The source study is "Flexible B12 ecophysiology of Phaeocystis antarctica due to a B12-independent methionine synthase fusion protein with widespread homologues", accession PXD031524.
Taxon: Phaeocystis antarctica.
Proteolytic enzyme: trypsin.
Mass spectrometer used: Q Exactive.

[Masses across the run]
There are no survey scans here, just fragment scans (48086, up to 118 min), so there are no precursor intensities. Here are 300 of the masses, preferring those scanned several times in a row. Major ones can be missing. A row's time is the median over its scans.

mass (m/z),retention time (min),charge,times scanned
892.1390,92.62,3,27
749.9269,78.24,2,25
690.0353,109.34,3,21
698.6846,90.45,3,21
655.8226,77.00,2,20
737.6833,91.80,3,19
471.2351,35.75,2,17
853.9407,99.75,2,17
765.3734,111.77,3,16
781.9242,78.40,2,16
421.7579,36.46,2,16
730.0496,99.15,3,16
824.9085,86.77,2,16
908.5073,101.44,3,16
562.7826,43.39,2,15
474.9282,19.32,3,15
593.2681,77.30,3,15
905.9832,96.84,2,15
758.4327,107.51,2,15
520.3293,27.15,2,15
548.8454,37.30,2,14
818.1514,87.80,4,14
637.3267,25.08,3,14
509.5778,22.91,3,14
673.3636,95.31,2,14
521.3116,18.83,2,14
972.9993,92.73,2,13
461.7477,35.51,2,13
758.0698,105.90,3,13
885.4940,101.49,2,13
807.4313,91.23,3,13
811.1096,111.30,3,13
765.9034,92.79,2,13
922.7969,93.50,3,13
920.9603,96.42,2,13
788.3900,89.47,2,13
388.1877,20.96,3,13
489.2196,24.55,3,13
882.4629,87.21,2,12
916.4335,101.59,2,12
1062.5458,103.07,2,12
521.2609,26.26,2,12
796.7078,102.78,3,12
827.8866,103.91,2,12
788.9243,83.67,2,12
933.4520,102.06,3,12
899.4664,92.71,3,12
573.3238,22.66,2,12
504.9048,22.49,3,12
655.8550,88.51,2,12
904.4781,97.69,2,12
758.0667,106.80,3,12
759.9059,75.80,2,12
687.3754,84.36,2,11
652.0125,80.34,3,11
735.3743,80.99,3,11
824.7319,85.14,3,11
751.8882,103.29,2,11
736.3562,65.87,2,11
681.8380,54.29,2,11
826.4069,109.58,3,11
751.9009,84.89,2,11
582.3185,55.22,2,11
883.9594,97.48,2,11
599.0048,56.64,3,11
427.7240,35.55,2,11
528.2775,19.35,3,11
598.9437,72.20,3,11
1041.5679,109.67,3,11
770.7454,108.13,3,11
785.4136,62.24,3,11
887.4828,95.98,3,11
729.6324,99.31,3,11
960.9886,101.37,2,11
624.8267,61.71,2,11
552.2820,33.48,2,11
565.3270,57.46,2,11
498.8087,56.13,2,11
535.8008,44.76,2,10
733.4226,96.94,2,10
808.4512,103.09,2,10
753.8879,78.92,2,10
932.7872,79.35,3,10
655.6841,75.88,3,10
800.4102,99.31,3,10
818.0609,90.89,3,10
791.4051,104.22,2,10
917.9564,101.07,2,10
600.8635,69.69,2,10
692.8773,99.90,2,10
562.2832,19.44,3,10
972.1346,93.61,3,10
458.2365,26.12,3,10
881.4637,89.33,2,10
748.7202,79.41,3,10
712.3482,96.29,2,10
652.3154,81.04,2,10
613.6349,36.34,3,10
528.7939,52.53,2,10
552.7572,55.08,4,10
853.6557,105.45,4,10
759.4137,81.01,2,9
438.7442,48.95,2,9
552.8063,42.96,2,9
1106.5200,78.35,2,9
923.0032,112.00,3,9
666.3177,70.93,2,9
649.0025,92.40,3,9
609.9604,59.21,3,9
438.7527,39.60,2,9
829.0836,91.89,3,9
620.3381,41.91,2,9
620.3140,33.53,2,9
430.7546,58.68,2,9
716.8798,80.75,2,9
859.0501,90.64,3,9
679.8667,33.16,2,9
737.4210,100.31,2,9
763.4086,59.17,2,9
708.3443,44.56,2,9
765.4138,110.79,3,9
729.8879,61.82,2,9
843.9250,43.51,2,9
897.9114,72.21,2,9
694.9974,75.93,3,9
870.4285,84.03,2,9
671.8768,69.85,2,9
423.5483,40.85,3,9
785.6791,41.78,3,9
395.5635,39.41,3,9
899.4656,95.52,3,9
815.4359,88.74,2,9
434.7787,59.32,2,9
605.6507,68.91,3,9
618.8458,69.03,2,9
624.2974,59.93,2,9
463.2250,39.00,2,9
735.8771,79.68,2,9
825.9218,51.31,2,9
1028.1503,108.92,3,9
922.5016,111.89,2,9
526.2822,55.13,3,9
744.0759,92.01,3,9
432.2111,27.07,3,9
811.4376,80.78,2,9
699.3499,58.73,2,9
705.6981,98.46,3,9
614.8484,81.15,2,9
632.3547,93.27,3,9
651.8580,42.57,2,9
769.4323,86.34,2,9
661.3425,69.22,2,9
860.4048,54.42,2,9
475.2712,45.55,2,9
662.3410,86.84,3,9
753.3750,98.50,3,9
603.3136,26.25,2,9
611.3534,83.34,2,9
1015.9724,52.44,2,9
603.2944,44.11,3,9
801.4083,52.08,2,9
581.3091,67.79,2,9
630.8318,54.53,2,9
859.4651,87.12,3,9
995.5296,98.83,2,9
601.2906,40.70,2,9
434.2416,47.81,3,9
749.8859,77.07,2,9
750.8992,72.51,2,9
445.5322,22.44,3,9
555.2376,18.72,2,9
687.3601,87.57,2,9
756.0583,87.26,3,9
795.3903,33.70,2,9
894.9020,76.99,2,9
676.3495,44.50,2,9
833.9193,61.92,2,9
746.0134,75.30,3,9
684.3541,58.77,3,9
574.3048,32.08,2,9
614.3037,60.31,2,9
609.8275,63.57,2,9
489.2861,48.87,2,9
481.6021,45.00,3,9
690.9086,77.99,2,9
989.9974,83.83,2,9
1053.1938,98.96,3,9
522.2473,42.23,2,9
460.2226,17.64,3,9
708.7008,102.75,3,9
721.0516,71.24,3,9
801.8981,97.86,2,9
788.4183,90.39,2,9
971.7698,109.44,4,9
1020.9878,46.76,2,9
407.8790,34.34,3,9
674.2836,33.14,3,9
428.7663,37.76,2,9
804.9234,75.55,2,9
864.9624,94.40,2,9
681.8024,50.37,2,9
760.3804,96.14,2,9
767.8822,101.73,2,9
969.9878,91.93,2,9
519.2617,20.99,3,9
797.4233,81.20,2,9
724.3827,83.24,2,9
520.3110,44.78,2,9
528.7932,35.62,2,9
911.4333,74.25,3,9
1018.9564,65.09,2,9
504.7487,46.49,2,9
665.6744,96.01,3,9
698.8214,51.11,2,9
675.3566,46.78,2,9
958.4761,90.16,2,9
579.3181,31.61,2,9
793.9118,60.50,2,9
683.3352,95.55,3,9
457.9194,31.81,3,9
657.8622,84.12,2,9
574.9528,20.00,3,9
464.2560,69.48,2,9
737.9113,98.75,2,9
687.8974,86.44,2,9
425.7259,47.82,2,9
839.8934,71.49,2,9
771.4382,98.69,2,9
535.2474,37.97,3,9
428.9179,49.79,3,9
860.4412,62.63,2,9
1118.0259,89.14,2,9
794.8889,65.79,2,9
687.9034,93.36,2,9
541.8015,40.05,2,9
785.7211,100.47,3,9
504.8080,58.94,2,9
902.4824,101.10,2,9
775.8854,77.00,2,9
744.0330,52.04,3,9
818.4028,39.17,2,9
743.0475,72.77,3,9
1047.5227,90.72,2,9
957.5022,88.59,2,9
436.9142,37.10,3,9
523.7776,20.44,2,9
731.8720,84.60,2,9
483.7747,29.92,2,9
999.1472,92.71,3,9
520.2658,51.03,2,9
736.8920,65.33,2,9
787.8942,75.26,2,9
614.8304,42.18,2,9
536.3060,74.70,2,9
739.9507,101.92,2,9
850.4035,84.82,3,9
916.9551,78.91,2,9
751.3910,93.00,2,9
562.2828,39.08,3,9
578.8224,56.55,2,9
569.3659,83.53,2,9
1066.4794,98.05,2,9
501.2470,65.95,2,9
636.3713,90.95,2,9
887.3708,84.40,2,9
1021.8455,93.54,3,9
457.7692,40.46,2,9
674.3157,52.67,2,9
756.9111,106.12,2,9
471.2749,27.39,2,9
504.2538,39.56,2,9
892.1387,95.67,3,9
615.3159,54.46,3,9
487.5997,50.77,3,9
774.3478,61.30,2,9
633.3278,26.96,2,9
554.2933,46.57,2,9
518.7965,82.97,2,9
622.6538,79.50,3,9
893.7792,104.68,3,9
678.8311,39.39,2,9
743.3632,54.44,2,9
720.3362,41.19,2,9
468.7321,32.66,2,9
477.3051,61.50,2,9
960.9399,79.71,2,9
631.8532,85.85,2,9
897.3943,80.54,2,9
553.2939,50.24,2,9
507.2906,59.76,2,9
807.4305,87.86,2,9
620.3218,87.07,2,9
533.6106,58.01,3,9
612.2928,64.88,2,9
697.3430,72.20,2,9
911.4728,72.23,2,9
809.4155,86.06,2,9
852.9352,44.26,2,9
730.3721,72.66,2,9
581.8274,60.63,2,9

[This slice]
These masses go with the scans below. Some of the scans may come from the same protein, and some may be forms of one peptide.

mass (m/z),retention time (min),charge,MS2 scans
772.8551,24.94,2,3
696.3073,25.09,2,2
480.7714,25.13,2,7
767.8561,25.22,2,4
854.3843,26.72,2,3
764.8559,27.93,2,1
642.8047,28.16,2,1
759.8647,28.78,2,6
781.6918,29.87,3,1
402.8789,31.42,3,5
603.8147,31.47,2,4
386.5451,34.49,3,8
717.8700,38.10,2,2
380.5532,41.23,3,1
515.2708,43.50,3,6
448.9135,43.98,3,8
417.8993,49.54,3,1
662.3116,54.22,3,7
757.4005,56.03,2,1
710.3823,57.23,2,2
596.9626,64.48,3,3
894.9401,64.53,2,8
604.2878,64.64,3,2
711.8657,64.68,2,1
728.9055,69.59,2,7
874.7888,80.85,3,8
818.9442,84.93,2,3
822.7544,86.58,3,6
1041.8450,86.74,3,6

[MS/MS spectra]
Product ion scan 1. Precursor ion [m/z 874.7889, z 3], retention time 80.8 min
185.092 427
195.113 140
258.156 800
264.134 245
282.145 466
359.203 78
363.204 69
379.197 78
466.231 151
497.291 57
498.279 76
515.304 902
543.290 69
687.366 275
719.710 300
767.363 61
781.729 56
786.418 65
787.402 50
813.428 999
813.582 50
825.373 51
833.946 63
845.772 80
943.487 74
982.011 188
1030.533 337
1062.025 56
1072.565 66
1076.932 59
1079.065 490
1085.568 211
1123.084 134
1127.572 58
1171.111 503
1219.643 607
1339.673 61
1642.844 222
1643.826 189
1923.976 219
Candidates:
1. SPPPSPPPAEGLPVVDAVEGVDPSRR (very likely)
Source protein: Uncharacterized protein (PANT1444_LOCUS21155, A0A7S0I5I1)
Assigned peaks: {"y24³⁺": 813.428, "y4": 515.304, "y4²⁺": 258.156, "y24²⁺": 1219.643, "y23²⁺": 1171.111, "y21²⁺": 1079.065, "b3": 282.145, "b2": 185.092, "y20²⁺": 1030.533, "b3-H2O": 264.134, "y10": 1085.568, "y19²⁺": 982.011, "b5": 466.231, "internal PP": 195.113, "y25³⁺": 845.772, "b4": 379.197, "y4-NH3": 498.279, "internal PPPA": 363.204, "y10²⁺": 543.290, "y7": 786.418, "b12": 1127.572, "y4-H2O": 497.291}

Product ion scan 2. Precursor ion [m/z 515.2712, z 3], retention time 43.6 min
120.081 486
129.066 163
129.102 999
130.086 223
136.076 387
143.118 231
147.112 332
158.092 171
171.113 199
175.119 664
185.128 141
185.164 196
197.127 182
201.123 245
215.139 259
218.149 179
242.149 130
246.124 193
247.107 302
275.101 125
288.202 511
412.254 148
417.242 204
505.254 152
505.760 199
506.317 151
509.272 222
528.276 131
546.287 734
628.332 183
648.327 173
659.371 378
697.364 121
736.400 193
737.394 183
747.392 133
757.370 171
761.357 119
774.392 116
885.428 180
Candidates:
1. KP[Oxidation]GLSEEQIEEIR (likely)
Source protein: EF-hand domain-containing protein (PANT1444_LOCUS20961, A0A7S0I581), if the peptide is right
Assigned peaks: {"y4": 546.287, "y1": 175.119, "y2": 288.202, "y5": 659.371, "y3": 417.242, "b6": 628.332, "b8": 885.428, "b7": 757.370, "y1-NH3": 158.092, "b4": 412.254, "y4-H2O": 528.276, "b2": 242.149}

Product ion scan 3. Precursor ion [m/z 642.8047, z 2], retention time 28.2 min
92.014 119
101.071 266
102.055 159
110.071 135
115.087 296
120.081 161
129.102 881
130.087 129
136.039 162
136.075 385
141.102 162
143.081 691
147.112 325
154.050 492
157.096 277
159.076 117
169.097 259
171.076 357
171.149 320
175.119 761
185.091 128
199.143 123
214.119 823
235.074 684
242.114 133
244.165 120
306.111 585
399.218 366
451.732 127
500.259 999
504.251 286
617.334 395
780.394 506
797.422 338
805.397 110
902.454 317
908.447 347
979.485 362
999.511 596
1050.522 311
Candidates:
1. SM[Oxidation]AAQYLSQGGR (near certain)
Source protein: RNA helicase (PANT1444_LOCUS19038, A0A7S0I0N4)
Assigned peaks: {"y1": 175.119, "b2": 235.074, "b3": 306.111, "y7": 780.394, "y6": 617.334, "immonium Y": 136.075, "y9": 979.485, "b2-CH4SO": 171.076, "y8": 908.447, "y10": 1050.522, "y5": 504.251, "immonium Q": 101.071, "b3-CH4SO": 242.114}

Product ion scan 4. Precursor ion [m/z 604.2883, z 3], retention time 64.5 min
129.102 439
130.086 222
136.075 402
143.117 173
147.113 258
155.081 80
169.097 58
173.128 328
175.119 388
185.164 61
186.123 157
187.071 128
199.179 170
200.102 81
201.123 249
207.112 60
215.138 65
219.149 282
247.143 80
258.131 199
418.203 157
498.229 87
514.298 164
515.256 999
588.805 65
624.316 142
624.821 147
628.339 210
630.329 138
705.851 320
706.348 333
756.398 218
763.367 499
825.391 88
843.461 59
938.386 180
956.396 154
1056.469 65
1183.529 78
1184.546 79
Candidates: no peptide assigned

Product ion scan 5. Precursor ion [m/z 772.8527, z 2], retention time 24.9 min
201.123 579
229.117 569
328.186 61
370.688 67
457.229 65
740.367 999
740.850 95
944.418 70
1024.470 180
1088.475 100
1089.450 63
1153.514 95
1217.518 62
Candidates:
1. DIVEGSGM[Oxidation]PPSGP[Oxidation]GGR (long shot)
Source protein: RNA helicase (PANT1444_LOCUS19059, A0A7S0NDT3), if the peptide is right
Assigned peaks: {"y8": 740.367, "a2": 201.123, "b2": 229.117, "y12": 1088.475, "y13-CH4SO": 1153.514, "precursor-CH4SO²⁺": 740.850, "y10": 944.418, "y8²⁺": 370.688, "b4": 457.229, "y13": 1217.518, "b3": 328.186}

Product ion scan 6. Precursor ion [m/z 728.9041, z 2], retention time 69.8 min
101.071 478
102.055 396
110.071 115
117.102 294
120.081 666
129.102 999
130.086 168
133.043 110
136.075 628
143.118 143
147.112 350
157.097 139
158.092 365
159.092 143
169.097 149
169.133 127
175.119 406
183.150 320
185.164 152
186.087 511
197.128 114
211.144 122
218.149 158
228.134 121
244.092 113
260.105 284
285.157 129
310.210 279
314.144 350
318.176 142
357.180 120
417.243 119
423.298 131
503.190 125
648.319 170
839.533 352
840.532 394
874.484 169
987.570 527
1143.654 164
Candidates:
1. NAQGVILIAETEAK (near certain)
Source protein: ATP synthase CF0 B' subunit (atpG, G9FIC5)
Assigned peaks: {"y1-H2O": 129.102, "y9": 987.570, "b2": 186.087, "immonium Q": 101.071, "immonium E": 102.055, "a2": 158.092, "b3": 314.144, "y1": 147.112, "y6": 648.319, "y8": 874.484, "y1-NH3": 130.086, "y11": 1143.654, "y2": 218.149, "internal QGV": 285.157}

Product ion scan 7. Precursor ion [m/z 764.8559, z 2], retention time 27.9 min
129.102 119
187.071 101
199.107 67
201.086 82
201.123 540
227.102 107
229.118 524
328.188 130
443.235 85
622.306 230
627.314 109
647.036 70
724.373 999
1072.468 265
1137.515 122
Candidates:
1. DIVEGSGM[Oxidation]PPSGPGGR (very likely)
Source protein: RNA helicase (PANT1444_LOCUS19059, A0A7S0NDT3)
Assigned peaks: {"y8": 724.373, "a2": 201.123, "b2": 229.118, "y12": 1072.468, "b3": 328.188, "y7": 627.314, "internal EG": 187.071, "y5": 443.235}

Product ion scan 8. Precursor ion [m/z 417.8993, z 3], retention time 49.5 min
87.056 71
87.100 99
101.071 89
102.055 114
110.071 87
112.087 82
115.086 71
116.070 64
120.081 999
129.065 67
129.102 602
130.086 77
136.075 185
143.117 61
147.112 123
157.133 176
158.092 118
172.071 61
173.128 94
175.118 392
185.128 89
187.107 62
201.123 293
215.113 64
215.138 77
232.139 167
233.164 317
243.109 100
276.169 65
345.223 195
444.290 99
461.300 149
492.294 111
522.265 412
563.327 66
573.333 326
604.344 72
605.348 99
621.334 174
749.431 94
Candidates:
1. LAGNFKVPSYR (near certain)
Source protein: Uncharacterized protein (PANT1444_LOCUS10839, A0A7S0EMT2)
Assigned peaks: {"immonium F": 120.081, "y4": 522.265, "y1": 175.118, "immonium Y": 136.075, "a2": 157.133, "y5": 621.334, "y1-NH3": 158.092, "internal AGN": 243.109, "y6": 749.431, "b2": 185.128, "immonium R-NH3": 112.087, "immonium N": 87.056}

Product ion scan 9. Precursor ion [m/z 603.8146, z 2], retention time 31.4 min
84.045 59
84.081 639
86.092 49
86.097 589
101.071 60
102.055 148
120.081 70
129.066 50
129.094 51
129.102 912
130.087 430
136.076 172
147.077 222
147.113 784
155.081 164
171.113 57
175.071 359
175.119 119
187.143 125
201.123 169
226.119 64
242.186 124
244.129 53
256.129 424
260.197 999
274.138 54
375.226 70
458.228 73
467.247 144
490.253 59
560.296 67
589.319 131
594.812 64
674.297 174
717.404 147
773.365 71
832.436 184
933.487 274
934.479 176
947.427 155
Candidates:
1. SSVTDKVDDLK (near certain)
Source protein: Uncharacterized protein (PANT1444_LOCUS11665, A0A7S0HK19)
Assigned peaks: {"y2": 260.197, "y1-H2O": 129.102, "y1": 147.113, "immonium K-NH3": 84.081, "immonium L/I": 86.097, "y1-NH3": 130.087, "b3-H2O": 256.129, "b2": 175.071, "y8": 933.487, "a2": 147.077, "y7": 832.436, "internal VT": 201.123, "b9": 947.427, "y6": 717.404, "y8²⁺": 467.247, "y5": 589.319, "y2-H2O": 242.186, "y3": 375.226, "y10²⁺": 560.296, "precursor-H2O²⁺": 594.812, "y4": 490.253, "b3": 274.138, "internal DK": 244.129}

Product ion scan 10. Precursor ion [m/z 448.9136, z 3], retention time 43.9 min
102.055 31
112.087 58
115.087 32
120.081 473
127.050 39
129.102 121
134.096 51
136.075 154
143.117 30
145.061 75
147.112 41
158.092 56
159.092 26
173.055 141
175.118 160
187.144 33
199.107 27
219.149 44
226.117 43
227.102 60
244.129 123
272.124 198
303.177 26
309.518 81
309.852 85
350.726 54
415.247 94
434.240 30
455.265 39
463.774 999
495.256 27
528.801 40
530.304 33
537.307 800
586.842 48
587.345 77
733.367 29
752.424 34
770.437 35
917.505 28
Candidates:
1. DGVFPEK[Trimethyl]LNAGR (very likely)
Source protein: Photosystem I reaction center subunit II (psaD, G9FI62)
Assigned peaks: {"y8²⁺": 463.774, "y9²⁺": 537.307, "immonium F": 120.081, "b3": 272.124, "y1": 175.118, "b2": 173.055, "a3": 244.129, "y7²⁺": 415.247, "a2": 145.061, "internal PE": 227.102, "immonium R-NH3": 112.087, "y1-NH3": 158.092, "y6²⁺": 350.726, "y10²⁺": 586.842, "y8-NH3²⁺": 455.265, "y5": 530.304, "immonium E": 102.055, "internal PE-CO": 199.107, "y3": 303.177}

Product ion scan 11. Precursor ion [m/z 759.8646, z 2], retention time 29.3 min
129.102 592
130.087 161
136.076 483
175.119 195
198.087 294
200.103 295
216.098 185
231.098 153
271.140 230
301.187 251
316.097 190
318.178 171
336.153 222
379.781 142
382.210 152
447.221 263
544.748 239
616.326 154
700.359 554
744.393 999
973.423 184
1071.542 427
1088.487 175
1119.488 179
Candidates:
1. GTGLANTC[Carbamidomethyl]PTVEGGGK (very likely)
Source protein: Uncharacterized protein (PANT1444_LOCUS10839, A0A7S0EMT2)
Assigned peaks: {"y8": 744.393, "y1-H2O": 129.102, "b3-H2O": 198.087, "y5": 447.221, "b3": 216.098, "y4": 318.178, "y1-NH3": 130.087, "b5-H2O": 382.210}

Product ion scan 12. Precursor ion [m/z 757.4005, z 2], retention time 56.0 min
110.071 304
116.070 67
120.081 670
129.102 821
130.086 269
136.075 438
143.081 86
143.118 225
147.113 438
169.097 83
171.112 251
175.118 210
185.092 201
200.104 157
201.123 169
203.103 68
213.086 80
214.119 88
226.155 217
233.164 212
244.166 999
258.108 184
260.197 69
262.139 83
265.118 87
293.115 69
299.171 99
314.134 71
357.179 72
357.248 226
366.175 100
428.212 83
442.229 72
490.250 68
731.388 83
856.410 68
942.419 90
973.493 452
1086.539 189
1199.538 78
Candidates:
1. VAQEIGNALQLDDK (very likely)
Source protein: Uncharacterized protein (PANT1444_LOCUS15422, A0A7S0F484)
Assigned peaks: {"y1-H2O": 129.102, "y9": 973.493, "y1": 147.113, "y1-NH3": 130.086, "b2": 171.112, "a2": 143.118, "b3": 299.171, "b4": 428.212, "y6": 731.388, "y2": 262.139, "internal QLD": 357.179, "internal AQEI": 442.229, "y4": 490.250}

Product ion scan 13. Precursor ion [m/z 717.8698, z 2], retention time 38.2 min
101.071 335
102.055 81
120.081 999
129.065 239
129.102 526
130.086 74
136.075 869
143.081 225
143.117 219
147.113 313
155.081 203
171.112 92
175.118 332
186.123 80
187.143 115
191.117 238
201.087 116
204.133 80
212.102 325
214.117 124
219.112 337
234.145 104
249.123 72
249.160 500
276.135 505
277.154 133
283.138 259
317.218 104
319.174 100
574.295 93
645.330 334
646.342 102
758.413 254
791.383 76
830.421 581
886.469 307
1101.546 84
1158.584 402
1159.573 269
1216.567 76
Candidates:
1. IYGSQQLAEQAAR (near certain)
Source protein: Uncharacterized protein (PANT1444_LOCUS13615, A0A7S0HR55)
Assigned peaks: {"immonium Y": 136.075, "a2": 249.160, "y11": 1158.584, "immonium Q": 101.071, "y6": 645.330, "y1": 175.118, "y8": 886.469, "y7": 758.413, "b2": 277.154, "y5": 574.295, "immonium E": 102.055}
Probable second peptide in the scan: FAGAEEPSEAELGK (2+), giving y1 147.113, y2 204.133, b2 219.112, b3 276.135, y3 317.218, y6 646.342, y8 830.421, y12 1216.567

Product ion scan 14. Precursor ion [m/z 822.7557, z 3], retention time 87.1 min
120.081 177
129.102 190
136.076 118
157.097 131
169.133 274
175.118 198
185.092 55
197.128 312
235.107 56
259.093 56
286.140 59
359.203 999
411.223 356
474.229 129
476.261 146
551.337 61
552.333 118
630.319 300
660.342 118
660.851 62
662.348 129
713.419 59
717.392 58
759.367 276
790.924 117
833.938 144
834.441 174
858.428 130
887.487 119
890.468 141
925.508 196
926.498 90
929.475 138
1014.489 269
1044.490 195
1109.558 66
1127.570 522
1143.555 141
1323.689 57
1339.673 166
Against scan 1, the neutral mass is about 156.10 Da lighter. Recurring here: that scan's b2 and b12. Shifted by that mass: that scan's y4 to 359.203 (y3 here), y7 to 630.319 (y6 here), y10 to 929.475 (y9 here).
Candidates:
1. SPPPSPPPAEGLPVVDAVEGVDPSR (near certain)
Source protein: Uncharacterized protein (PANT1444_LOCUS21155, A0A7S0I5I1)
Assigned peaks: {"y3": 359.203, "b12": 1127.570, "internal PVVD": 411.223, "internal PV": 197.128, "y6": 630.319, "y7": 759.367, "internal PV-CO": 169.133, "b11": 1014.489, "y1": 175.118, "y10": 1044.490, "y13": 1339.673, "y11": 1143.555, "y9": 929.475, "a2": 157.097, "y8": 858.428, "y4": 474.229, "b7": 660.342, "b12-H2O": 1109.558, "internal VDA": 286.140, "b14": 1323.689, "b2": 185.092}

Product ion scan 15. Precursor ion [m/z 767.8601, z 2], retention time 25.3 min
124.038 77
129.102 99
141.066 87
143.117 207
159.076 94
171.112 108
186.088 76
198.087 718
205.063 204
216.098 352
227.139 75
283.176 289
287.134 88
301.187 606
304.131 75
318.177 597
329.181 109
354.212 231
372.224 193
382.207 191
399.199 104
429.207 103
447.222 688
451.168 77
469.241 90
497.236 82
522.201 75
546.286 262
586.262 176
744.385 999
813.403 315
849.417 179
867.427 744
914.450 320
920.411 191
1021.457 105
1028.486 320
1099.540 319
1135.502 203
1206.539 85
Against scan 11, this peptide measures about 15.99 Da heavier. Shared peaks include that scan's b3, y4 and y5.
Candidates:
1. GTGLANTC[Carbamidomethyl]P[Oxidation]TVEGGGK (likely)
Source protein: Uncharacterized protein (PANT1444_LOCUS10839, A0A7S0EMT2), if the peptide is right
Assigned peaks: {"b3-H2O": 198.087, "y5": 447.222, "a4": 301.187, "y4": 318.177, "b3": 216.098, "y6": 546.286, "y11": 1135.502, "b5-H2O": 382.207, "y9": 920.411, "b4": 329.181, "y10": 1021.457, "y5-H2O": 429.207, "y1-H2O": 129.102, "b2": 159.076, "internal ANT": 287.134, "b2-H2O": 141.066, "y12": 1206.539, "b6-NH3": 497.236}

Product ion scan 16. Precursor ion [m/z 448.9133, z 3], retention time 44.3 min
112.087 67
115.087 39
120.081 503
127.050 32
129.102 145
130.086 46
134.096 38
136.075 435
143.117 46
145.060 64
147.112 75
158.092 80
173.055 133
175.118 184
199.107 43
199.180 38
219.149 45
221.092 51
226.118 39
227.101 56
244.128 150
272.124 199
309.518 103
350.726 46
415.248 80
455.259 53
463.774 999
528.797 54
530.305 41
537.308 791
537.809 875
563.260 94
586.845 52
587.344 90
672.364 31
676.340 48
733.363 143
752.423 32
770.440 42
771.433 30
The same precursor as scan 10 and at about the same time. The peaks in common include scan 10's b3, y1, y5, y6²⁺, y7²⁺, y8²⁺, y9²⁺ and y10²⁺.
Candidates:
1. DGVFPEK[Trimethyl]LNAGR (very likely)
Source protein: Photosystem I reaction center subunit II (psaD, G9FI62)
Assigned peaks: {"y8²⁺": 463.774, "y9²⁺ 13C": 537.809, "y9²⁺": 537.308, "immonium F": 120.081, "b3": 272.124, "y1": 175.118, "a3": 244.128, "b2": 173.055, "y7²⁺": 415.248, "y1-NH3": 158.092, "immonium R-NH3": 112.087, "a2": 145.060, "internal PE": 227.101, "y9-NH3²⁺": 528.797, "y8-NH3²⁺": 455.259, "y10²⁺": 586.845, "y6²⁺": 350.726, "internal PE-CO": 199.107, "y5": 530.305}

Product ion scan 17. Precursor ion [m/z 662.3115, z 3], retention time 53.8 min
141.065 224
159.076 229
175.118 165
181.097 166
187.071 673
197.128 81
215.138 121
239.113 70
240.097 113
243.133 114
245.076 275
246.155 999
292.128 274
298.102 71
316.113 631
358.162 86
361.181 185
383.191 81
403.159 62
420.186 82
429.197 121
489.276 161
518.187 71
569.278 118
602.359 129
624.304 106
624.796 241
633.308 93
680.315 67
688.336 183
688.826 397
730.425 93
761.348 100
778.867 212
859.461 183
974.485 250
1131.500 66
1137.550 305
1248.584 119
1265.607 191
Candidates:
1. ADELYQQYDEQLKDAR (near certain)
Source protein: ATP synthase CF0 B' subunit (atpG, G9FIC5)
Assigned peaks: {"y2": 246.155, "b2": 187.071, "b3": 316.113, "y11-NH3²⁺": 688.826, "y9": 1137.550, "internal DE": 245.076, "internal YQ": 292.128, "y8": 974.485, "y10-NH3²⁺": 624.796, "a2": 159.076, "y12²⁺": 778.867, "y10": 1265.607, "y3": 361.181, "y11-H2O²⁺": 688.336, "y7": 859.461, "y3²⁺": 181.097, "y1": 175.118, "y4": 489.276, "y5": 602.359, "b4": 429.197, "internal EL-CO": 215.138, "y10-NH3": 1248.584, "y9²⁺": 569.278, "internal EL": 243.133, "y10-H2O²⁺": 624.304, "y6": 730.425, "y10²⁺": 633.308, "internal DEL": 358.162, "internal YQQ": 420.186, "b3-H2O": 298.102}

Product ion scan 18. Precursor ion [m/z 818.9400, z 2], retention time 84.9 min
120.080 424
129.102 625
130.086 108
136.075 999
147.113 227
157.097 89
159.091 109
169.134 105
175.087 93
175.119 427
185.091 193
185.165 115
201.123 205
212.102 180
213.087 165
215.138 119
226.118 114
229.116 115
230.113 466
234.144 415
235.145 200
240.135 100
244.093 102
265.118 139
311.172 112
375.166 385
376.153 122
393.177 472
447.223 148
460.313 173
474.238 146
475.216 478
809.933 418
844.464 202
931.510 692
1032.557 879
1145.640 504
Candidates:
1. QTYVLTGIEGDLISK (near certain)
Source protein: Uncharacterized protein (PANT1444_LOCUS10839, A0A7S0EMT2)
Assigned peaks: {"immonium Y": 136.075, "y10": 1032.557, "y9": 931.510, "y1-H2O": 129.102, "y11": 1145.640, "b4-NH3": 475.216, "b3": 393.177, "b2": 230.113, "precursor-H2O²⁺": 809.933, "y2": 234.144, "b3-H2O": 375.166, "y1": 147.113, "internal IS": 201.123, "b2-H2O": 212.102, "y4": 460.313, "b2-NH3": 213.087, "b4-H2O": 474.238, "internal TY": 265.118, "b3-NH3": 376.153, "internal LT": 215.138, "internal DL": 229.116, "y1-NH3": 130.086}

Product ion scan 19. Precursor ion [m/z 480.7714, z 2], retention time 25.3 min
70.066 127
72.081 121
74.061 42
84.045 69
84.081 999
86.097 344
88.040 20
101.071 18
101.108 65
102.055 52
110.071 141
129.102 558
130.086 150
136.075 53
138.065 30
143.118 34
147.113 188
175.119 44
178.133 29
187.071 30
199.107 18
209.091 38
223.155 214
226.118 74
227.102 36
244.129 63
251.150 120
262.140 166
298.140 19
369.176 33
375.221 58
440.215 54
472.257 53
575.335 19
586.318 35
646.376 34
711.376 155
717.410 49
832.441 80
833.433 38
Candidates:
1. KDAASLIDK (near certain)
Source protein: ATP synthase CF0 B' subunit (atpG, G9FIC5)
Assigned peaks: {"immonium K-NH3": 84.081, "y1-H2O": 129.102, "immonium L/I": 86.097, "y1": 147.113, "y2": 262.140, "y1-NH3": 130.086, "y8": 832.441, "b2-H2O": 226.118, "a1": 101.108, "b2": 244.129, "y3": 375.221, "precursor-NH3²⁺": 472.257, "y7": 717.410, "b2-NH3": 227.102, "b6": 586.318, "y6": 646.376, "b4-NH3": 369.176, "immonium D": 88.040, "b3-NH3": 298.140, "y5": 575.335}

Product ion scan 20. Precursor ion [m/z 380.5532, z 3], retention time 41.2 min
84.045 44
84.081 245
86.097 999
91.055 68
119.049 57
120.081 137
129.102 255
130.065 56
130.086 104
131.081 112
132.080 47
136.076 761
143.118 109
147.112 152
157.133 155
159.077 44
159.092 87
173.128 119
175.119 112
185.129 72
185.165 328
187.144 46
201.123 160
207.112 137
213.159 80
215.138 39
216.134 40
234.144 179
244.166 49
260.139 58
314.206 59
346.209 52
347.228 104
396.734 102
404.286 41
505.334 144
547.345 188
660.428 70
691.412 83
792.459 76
Candidates:
1. YAITWTSK[Trimethyl]K (very likely)
Source protein: Photosystem I reaction center subunit II (psaD, G9FI62)
Assigned peaks: {"immonium L/I": 86.097, "immonium Y": 136.076, "y1-H2O": 129.102, "immonium K-NH3": 84.081, "internal AI-CO": 157.133, "y1": 147.112, "y4": 505.334, "a2": 207.112, "y1-NH3": 130.086, "y6²⁺": 396.734, "immonium W": 159.092, "y5": 691.412, "y6": 792.459, "internal AI": 185.129, "y5²⁺": 346.209, "y4-H2O²⁺": 244.166, "internal IT-CO": 187.144, "y3": 404.286, "internal IT": 215.138}

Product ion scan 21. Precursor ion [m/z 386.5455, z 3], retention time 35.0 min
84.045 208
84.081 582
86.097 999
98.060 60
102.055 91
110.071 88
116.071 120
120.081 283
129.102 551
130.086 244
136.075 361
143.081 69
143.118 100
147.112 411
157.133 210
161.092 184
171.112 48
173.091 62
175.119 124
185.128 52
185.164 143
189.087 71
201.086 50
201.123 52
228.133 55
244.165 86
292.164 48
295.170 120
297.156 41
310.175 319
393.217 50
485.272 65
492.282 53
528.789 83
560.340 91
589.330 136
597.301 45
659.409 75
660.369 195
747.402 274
Candidates:
1. TSFK[Trimethyl]INDYK (very likely)
Source protein: Photosystem I reaction center subunit II (psaD, G9FI62)
Assigned peaks: {"immonium L/I": 86.097, "immonium K-NH3": 84.081, "y1-H2O": 129.102, "y1": 147.112, "immonium Y": 136.075, "y2": 310.175, "immonium F": 120.081, "y1-NH3": 130.086, "a2": 161.092, "y8²⁺": 528.789, "b2": 189.087, "y7²⁺": 485.272, "internal IN": 228.133, "y2-H2O": 292.164}

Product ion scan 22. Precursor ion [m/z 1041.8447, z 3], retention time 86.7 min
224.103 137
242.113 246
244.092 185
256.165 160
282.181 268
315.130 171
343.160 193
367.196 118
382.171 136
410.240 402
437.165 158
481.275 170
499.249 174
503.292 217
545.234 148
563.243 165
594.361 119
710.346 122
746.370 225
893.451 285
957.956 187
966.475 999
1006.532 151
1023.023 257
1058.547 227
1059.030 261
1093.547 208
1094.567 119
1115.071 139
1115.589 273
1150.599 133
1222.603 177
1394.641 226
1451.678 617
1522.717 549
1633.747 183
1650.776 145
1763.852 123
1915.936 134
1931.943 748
Candidates:
1. GTTTGYDQAIALPALQAGGDESLFNENNKK (near certain)
Source protein: Uncharacterized protein (PANT1444_LOCUS10839, A0A7S0EMT2)
Assigned peaks: {"y18²⁺": 966.475, "y18": 1931.943, "y13": 1451.678, "y14": 1522.717, "internal PALQ": 410.240, "y7": 893.451, "internal ALP": 282.181, "y19²⁺": 1023.023, "b3-H2O": 242.113, "y20²⁺": 1058.547, "y12": 1394.641, "y6": 746.370, "y4": 503.292, "y9": 1093.547, "b4-H2O": 343.160, "y18-NH3²⁺": 957.956, "internal DQ": 244.092, "y15-NH3": 1633.747, "y10": 1222.603, "internal DQA": 315.130, "internal PALQA": 481.275, "b6-H2O": 563.243, "internal AIA": 256.165, "internal TGYD": 437.165, "y8": 1006.532, "y15": 1650.776, "y21²⁺": 1115.071, "y22²⁺": 1150.599, "y16": 1763.852}

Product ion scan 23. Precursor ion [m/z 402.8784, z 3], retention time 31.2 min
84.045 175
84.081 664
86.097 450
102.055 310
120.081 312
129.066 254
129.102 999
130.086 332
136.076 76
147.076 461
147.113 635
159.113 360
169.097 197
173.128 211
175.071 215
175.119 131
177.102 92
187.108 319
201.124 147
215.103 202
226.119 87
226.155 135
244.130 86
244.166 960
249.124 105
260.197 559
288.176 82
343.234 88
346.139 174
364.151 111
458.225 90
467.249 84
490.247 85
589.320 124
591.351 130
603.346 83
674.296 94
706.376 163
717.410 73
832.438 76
The same neutral mass as scan 9, in a different charge state and at about the same time. The peaks in common include scan 9's b2, y1, y2, y4, y5, y6, y7 and y8²⁺.
Candidates:
1. SSVTDKVDDLK (near certain)
Source protein: Uncharacterized protein (PANT1444_LOCUS11665, A0A7S0HK19)
Assigned peaks: {"y1-H2O": 129.102, "immonium K-NH3": 84.081, "y1": 147.113, "y2": 260.197, "a2": 147.076, "immonium L/I": 86.097, "y1-NH3": 130.086, "b2": 175.071, "y5": 589.320, "internal DKVD": 458.225, "y4": 490.247, "y8²⁺": 467.249, "y7": 832.438, "y6": 717.410}

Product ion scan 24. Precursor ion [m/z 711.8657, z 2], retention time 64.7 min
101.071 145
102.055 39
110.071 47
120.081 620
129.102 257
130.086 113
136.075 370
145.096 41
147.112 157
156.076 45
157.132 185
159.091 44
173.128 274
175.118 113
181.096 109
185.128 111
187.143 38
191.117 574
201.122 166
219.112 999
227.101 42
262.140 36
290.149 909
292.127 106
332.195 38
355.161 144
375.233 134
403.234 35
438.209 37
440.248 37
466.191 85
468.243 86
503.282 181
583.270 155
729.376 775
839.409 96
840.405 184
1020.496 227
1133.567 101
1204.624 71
Candidates:
1. AFAIYQPEGALDK (near certain)
Source protein: Nucleoside-diphosphate kinase (PANT1444_LOCUS9086, A0A7S0EJZ2)
Assigned peaks: {"b2": 219.112, "b3": 290.149, "y7": 729.376, "immonium F": 120.081, "a2": 191.117, "immonium Y": 136.075, "y1-H2O": 129.102, "y9": 1020.496, "internal AI-CO": 157.132, "y8-NH3": 840.405, "y5": 503.282, "y1": 147.112, "internal PEGALD": 583.270, "immonium Q": 101.071, "internal QPE": 355.161, "y1-NH3": 130.086, "internal AI": 185.128, "internal YQ": 292.127, "y10": 1133.567, "internal PEGAL": 468.243, "y11": 1204.624, "internal PE": 227.101, "immonium E": 102.055, "internal FAI": 332.195, "y2": 262.140, "b4": 403.234}

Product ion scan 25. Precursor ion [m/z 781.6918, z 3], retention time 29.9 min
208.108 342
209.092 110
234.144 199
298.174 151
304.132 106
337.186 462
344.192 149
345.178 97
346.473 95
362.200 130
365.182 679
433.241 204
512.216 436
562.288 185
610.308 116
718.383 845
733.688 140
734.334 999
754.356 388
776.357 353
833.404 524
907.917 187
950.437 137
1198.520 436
Candidates:
1. QPGVM[Oxidation]VGM[Oxidation]GQKDSYVGDEAQSK (very likely)
Source protein: Actin (PANT1444_LOCUS18605, A0A6T7U5C1)
Assigned peaks: {"y7": 734.334, "b4-NH3": 365.182, "y8": 833.404, "b5-NH3": 512.216, "y11": 1198.520, "b2-H2O": 208.108, "y4": 433.241, "y2": 234.144, "y17²⁺": 907.917, "y5": 562.288, "y3-H2O": 344.192, "y3": 362.200, "b6-H2O": 610.308, "b2-NH3": 209.092, "internal GVM[Oxidation]": 304.132, "y3-NH3": 345.178}

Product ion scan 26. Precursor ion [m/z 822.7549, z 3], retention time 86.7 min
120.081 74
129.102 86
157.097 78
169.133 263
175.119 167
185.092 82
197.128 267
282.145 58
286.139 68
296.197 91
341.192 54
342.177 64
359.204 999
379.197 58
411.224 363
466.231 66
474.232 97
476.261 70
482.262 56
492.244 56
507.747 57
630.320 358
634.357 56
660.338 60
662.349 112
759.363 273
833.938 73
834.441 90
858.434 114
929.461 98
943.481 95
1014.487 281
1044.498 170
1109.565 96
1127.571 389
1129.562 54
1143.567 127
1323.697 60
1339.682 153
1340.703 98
Same precursor as scan 14 and at about the same time. Shared peaks include that scan's y4, y6, y7, y8, y9, y10, y11 and y13.
Candidates:
1. SPPPSPPPAEGLPVVDAVEGVDPSR (near certain)
Source protein: Uncharacterized protein (PANT1444_LOCUS21155, A0A7S0I5I1)
Assigned peaks: {"y3": 359.204, "b12": 1127.571, "internal PVVD": 411.224, "y6": 630.320, "b11": 1014.487, "y7": 759.363, "internal PV": 197.128, "internal PV-CO": 169.133, "y10": 1044.498, "y1": 175.119, "y13": 1339.682, "y11": 1143.567, "y8": 858.434, "y9": 929.461, "y4": 474.232, "b12-H2O": 1109.565, "y19-H2O²⁺": 943.481, "internal PVV": 296.197, "b2": 185.092, "a2": 157.097, "internal VDA": 286.139, "b5": 466.231, "y3-NH3": 342.177, "b7": 660.338, "b14": 1323.697, "b3": 282.145, "b4": 379.197, "internal PPPAE": 492.244, "internal PVVDA": 482.262, "y3-H2O": 341.192}

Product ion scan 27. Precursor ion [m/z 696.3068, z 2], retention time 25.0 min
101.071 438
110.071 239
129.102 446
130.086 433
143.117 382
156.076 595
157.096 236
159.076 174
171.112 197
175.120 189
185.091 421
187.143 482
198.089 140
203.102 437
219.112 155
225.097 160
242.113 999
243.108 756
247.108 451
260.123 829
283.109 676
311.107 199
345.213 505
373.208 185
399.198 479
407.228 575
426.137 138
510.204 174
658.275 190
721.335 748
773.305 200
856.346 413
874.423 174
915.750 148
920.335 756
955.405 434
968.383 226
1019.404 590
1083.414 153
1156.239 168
Candidates:
1. TTGIVM[Oxidation]DSGDGVSH (near certain)
Source protein: Actin (PANT1444_LOCUS18605, A0A6T7U5C1)
Assigned peaks: {"b3-H2O": 242.113, "b3": 260.123, "y2": 243.108, "y9": 920.335, "y1": 156.076, "y10": 1019.404, "a4": 345.213, "y4": 399.198, "internal VM[Oxidation]": 247.108, "internal GV-CO": 129.102, "b2": 203.102, "y10-CH4SO": 955.405, "b2-H2O": 185.091, "y9-CH4SO": 856.346, "internal GI-CO": 143.117, "immonium H": 110.071, "internal GV": 157.096, "y8": 773.305, "internal GI": 171.112, "y7": 658.275, "b4": 373.208, "y10²⁺": 510.204, "internal TG": 159.076, "y2-H2O": 225.097}

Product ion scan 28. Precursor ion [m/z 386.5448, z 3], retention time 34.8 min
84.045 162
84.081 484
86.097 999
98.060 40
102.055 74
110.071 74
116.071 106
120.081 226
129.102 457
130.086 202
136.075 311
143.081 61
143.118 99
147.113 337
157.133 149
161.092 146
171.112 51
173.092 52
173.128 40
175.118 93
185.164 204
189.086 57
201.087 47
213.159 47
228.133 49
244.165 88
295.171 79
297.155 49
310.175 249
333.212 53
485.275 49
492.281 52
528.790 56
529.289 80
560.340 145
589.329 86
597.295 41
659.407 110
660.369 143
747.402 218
The same precursor as scan 21 and at about the same time. The peaks in common include scan 21's b2, y1, y2, y7²⁺ and y8²⁺.
Candidates:
1. TSFK[Trimethyl]INDYK (very likely)
Source protein: Photosystem I reaction center subunit II (psaD, G9FI62)
Assigned peaks: {"immonium L/I": 86.097, "immonium K-NH3": 84.081, "y1-H2O": 129.102, "y1": 147.113, "immonium Y": 136.075, "y2": 310.175, "immonium F": 120.081, "y1-NH3": 130.086, "a2": 161.092, "b2": 189.086, "y8²⁺": 528.790, "internal IN": 228.133, "y7²⁺": 485.275}

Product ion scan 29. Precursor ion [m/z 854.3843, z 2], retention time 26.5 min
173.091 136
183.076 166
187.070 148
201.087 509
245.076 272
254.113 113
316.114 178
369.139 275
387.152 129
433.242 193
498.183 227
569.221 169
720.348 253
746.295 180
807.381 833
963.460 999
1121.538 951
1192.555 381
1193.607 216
Candidates:
1. EAADEASAGVSSAESGAAK (very likely)
Source protein: Uncharacterized protein (PANT1444_LOCUS16534, A0A7S0F2T6)
Assigned peaks: {"y11": 963.460, "y13": 1121.538, "y9": 807.381, "b2": 201.087, "b4-H2O": 369.139, "internal DE": 245.076, "y8": 720.348, "b5-H2O": 498.183, "y5": 433.242, "internal ADE": 316.114, "b6-H2O": 569.221, "b2-H2O": 183.076, "internal AD": 187.070, "a2": 173.091, "b4": 387.152, "b3-H2O": 254.113}

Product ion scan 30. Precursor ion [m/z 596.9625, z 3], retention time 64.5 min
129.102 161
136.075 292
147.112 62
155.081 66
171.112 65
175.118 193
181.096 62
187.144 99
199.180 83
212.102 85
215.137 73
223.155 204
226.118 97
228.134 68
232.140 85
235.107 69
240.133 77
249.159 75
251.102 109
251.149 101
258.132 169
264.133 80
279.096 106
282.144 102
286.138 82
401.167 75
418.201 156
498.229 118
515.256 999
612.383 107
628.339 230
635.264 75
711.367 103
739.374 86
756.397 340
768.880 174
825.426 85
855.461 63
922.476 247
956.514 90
Candidates:
1. DGIDYAPTTVQLPGGER (near certain)
Source protein: Uncharacterized protein (PANT1444_LOCUS10839, A0A7S0EMT2)
Assigned peaks: {"y5": 515.256, "y7": 756.397, "immonium Y": 136.075, "y6": 628.339, "y1": 175.118, "y5²⁺": 258.132, "y4": 418.201, "y5-NH3": 498.229, "internal DY-CO": 251.102, "internal DY": 279.096, "y9": 956.514, "y7-NH3": 739.374, "internal PGG": 212.102, "b3": 286.138, "b4": 401.167, "b6": 635.264, "internal YA": 235.107, "internal VQ": 228.134, "internal PG": 155.081, "internal GI": 171.112, "y8": 855.461, "y3²⁺": 181.096}

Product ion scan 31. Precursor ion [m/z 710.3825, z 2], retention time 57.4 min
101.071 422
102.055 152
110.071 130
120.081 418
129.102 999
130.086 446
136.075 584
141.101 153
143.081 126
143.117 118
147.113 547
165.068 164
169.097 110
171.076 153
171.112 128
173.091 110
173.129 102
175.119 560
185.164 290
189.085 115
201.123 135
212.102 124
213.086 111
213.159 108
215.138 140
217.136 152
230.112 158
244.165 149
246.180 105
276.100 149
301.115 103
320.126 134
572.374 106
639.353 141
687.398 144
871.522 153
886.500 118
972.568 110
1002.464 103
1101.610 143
Candidates:
1. TAM[Oxidation]QTAIDAAAIVK (near certain)
Source protein: VWFA domain-containing protein (PANT1444_LOCUS3041, A0A7S0HER0)
Assigned peaks: {"y1-H2O": 129.102, "y1": 147.113, "y1-NH3": 130.086, "immonium Q": 101.071, "y9": 871.522, "y7": 687.398, "b3": 320.126, "y10": 972.568, "b2": 173.091, "y6": 572.374, "y2": 246.180}

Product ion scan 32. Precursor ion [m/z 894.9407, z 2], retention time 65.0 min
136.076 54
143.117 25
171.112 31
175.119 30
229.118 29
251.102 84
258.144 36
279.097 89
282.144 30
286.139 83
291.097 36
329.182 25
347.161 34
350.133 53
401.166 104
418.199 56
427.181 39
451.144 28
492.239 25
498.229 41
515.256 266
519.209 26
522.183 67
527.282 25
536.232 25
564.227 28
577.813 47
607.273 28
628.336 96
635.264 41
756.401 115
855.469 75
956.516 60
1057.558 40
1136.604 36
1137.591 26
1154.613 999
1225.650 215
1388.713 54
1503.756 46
The same neutral mass as scan 30, at another charge and at about the same time. The peaks in common include scan 30's b6, y1, y4, y5, y6, y7, y8 and y9.
Candidates:
1. DGIDYAPTTVQLPGGER (near certain)
Source protein: Uncharacterized protein (PANT1444_LOCUS10839, A0A7S0EMT2)
Assigned peaks: {"y11": 1154.613, "y5": 515.256, "y12": 1225.650, "y7": 756.401, "b4": 401.166, "y6": 628.336, "internal DY": 279.097, "internal DY-CO": 251.102, "b3": 286.139, "y8": 855.469, "y9": 956.516, "y4": 418.199, "y13": 1388.713, "immonium Y": 136.076, "internal DYA": 350.133, "y11²⁺": 577.813, "y14": 1503.756, "b6": 635.264, "y5-NH3": 498.229, "y10": 1057.558, "y11-H2O": 1136.604, "a3": 258.144, "internal GI": 171.112, "y1": 175.119, "internal ID": 229.118, "b5": 564.227, "a6": 607.273, "y11-NH3": 1137.591, "internal TVQ": 329.182, "a5": 536.232, "internal GI-CO": 143.117, "internal PTTVQ": 527.282}

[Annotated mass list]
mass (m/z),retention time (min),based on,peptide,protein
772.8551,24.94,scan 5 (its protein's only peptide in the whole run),DIVEGSGM[Oxidation]PPSGP[Oxidation]GGR (only a guess),"RNA helicase (A0A7S0NDT3), if the peptide is right (rests on one peptide)"
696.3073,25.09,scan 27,TTGIVM[Oxidation]DSGDGVSH,Actin (A0A6T7U5C1)
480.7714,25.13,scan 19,KDAASLIDK,atpG
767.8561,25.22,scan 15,GTGLANTC[Carbamidomethyl]P[Oxidation]TVEGGGK (uncertain),"Uncharacterized protein (A0A7S0EMT2), if the peptide is right"
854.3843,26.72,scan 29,EAADEASAGVSSAESGAAK,Uncharacterized protein (A0A7S0F2T6)
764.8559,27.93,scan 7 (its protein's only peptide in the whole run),DIVEGSGM[Oxidation]PPSGPGGR,RNA helicase (A0A7S0NDT3) (rests on one peptide)
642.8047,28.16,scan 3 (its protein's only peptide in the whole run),SM[Oxidation]AAQYLSQGGR,RNA helicase (A0A7S0I0N4) (rests on one peptide)
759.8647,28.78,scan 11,GTGLANTC[Carbamidomethyl]PTVEGGGK,Uncharacterized protein (A0A7S0EMT2)
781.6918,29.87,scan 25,QPGVM[Oxidation]VGM[Oxidation]GQKDSYVGDEAQSK,Actin (A0A6T7U5C1)
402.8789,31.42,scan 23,SSVTDKVDDLK,Uncharacterized protein (A0A7S0HK19)
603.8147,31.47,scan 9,SSVTDKVDDLK,Uncharacterized protein (A0A7S0HK19)
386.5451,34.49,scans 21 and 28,TSFK[Trimethyl]INDYK,psaD
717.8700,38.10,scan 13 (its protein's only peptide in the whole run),IYGSQQLAEQAAR,Uncharacterized protein (A0A7S0HR55) (rests on one peptide)
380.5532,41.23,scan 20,YAITWTSK[Trimethyl]K,psaD
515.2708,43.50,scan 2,KP[Oxidation]GLSEEQIEEIR (uncertain),"EF-hand domain-containing protein (A0A7S0I581), if the peptide is right"
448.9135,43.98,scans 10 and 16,DGVFPEK[Trimethyl]LNAGR,psaD
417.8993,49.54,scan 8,LAGNFKVPSYR,Uncharacterized protein (A0A7S0EMT2)
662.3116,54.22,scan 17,ADELYQQYDEQLKDAR,atpG
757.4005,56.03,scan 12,VAQEIGNALQLDDK,Uncharacterized protein (A0A7S0F484)
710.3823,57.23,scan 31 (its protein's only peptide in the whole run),TAM[Oxidation]QTAIDAAAIVK,VWFA domain-containing protein (A0A7S0HER0) (rests on one peptide)
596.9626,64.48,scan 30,DGIDYAPTTVQLPGGER,Uncharacterized protein (A0A7S0EMT2)
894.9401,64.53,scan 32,DGIDYAPTTVQLPGGER,Uncharacterized protein (A0A7S0EMT2)
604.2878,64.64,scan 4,unassigned,-
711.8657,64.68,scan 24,AFAIYQPEGALDK,Nucleoside-diphosphate kinase (A0A7S0EJZ2)
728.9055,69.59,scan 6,NAQGVILIAETEAK,atpG
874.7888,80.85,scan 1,SPPPSPPPAEGLPVVDAVEGVDPSRR,Uncharacterized protein (A0A7S0I5I1)
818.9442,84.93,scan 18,QTYVLTGIEGDLISK,Uncharacterized protein (A0A7S0EMT2)
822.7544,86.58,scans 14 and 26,SPPPSPPPAEGLPVVDAVEGVDPSR,Uncharacterized protein (A0A7S0I5I1)
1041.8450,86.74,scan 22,GTTTGYDQAIALPALQAGGDESLFNENNKK,Uncharacterized protein (A0A7S0EMT2)

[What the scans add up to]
- Scans 1, 14 and 26: 2 peptides of Uncharacterized protein (PANT1444_LOCUS21155, A0A7S0I5I1). These scans cover residues 301-326 of its 504 residues.
- Scans 6, 17 and 19: 3 peptides of ATP synthase CF0 B' subunit (atpG, G9FIC5). These scans cover residues 75-90, 92-105 and 117-125 of its 163 residues.
- Scans 8, 11, 18, 22, 30 and 32: 5 peptides of Uncharacterized protein (PANT1444_LOCUS10839, A0A7S0EMT2). These scans cover residues 91-106, 152-166, 176-192, 219-229 and 240-269 of its 324 residues. Scan 15 may belong here too.
- Scans 10, 16, 20, 21 and 28: 3 peptides of Photosystem I reaction center subunit II (psaD, G9FI62). These scans cover residues 31-39, 77-85 and 102-113 of its 141 residues.
- Scans 25 and 27: 2 peptides of Actin (PANT1444_LOCUS18605, A0A6T7U5C1). These scans cover residues 41-62 and 149-162 of its 333 residues.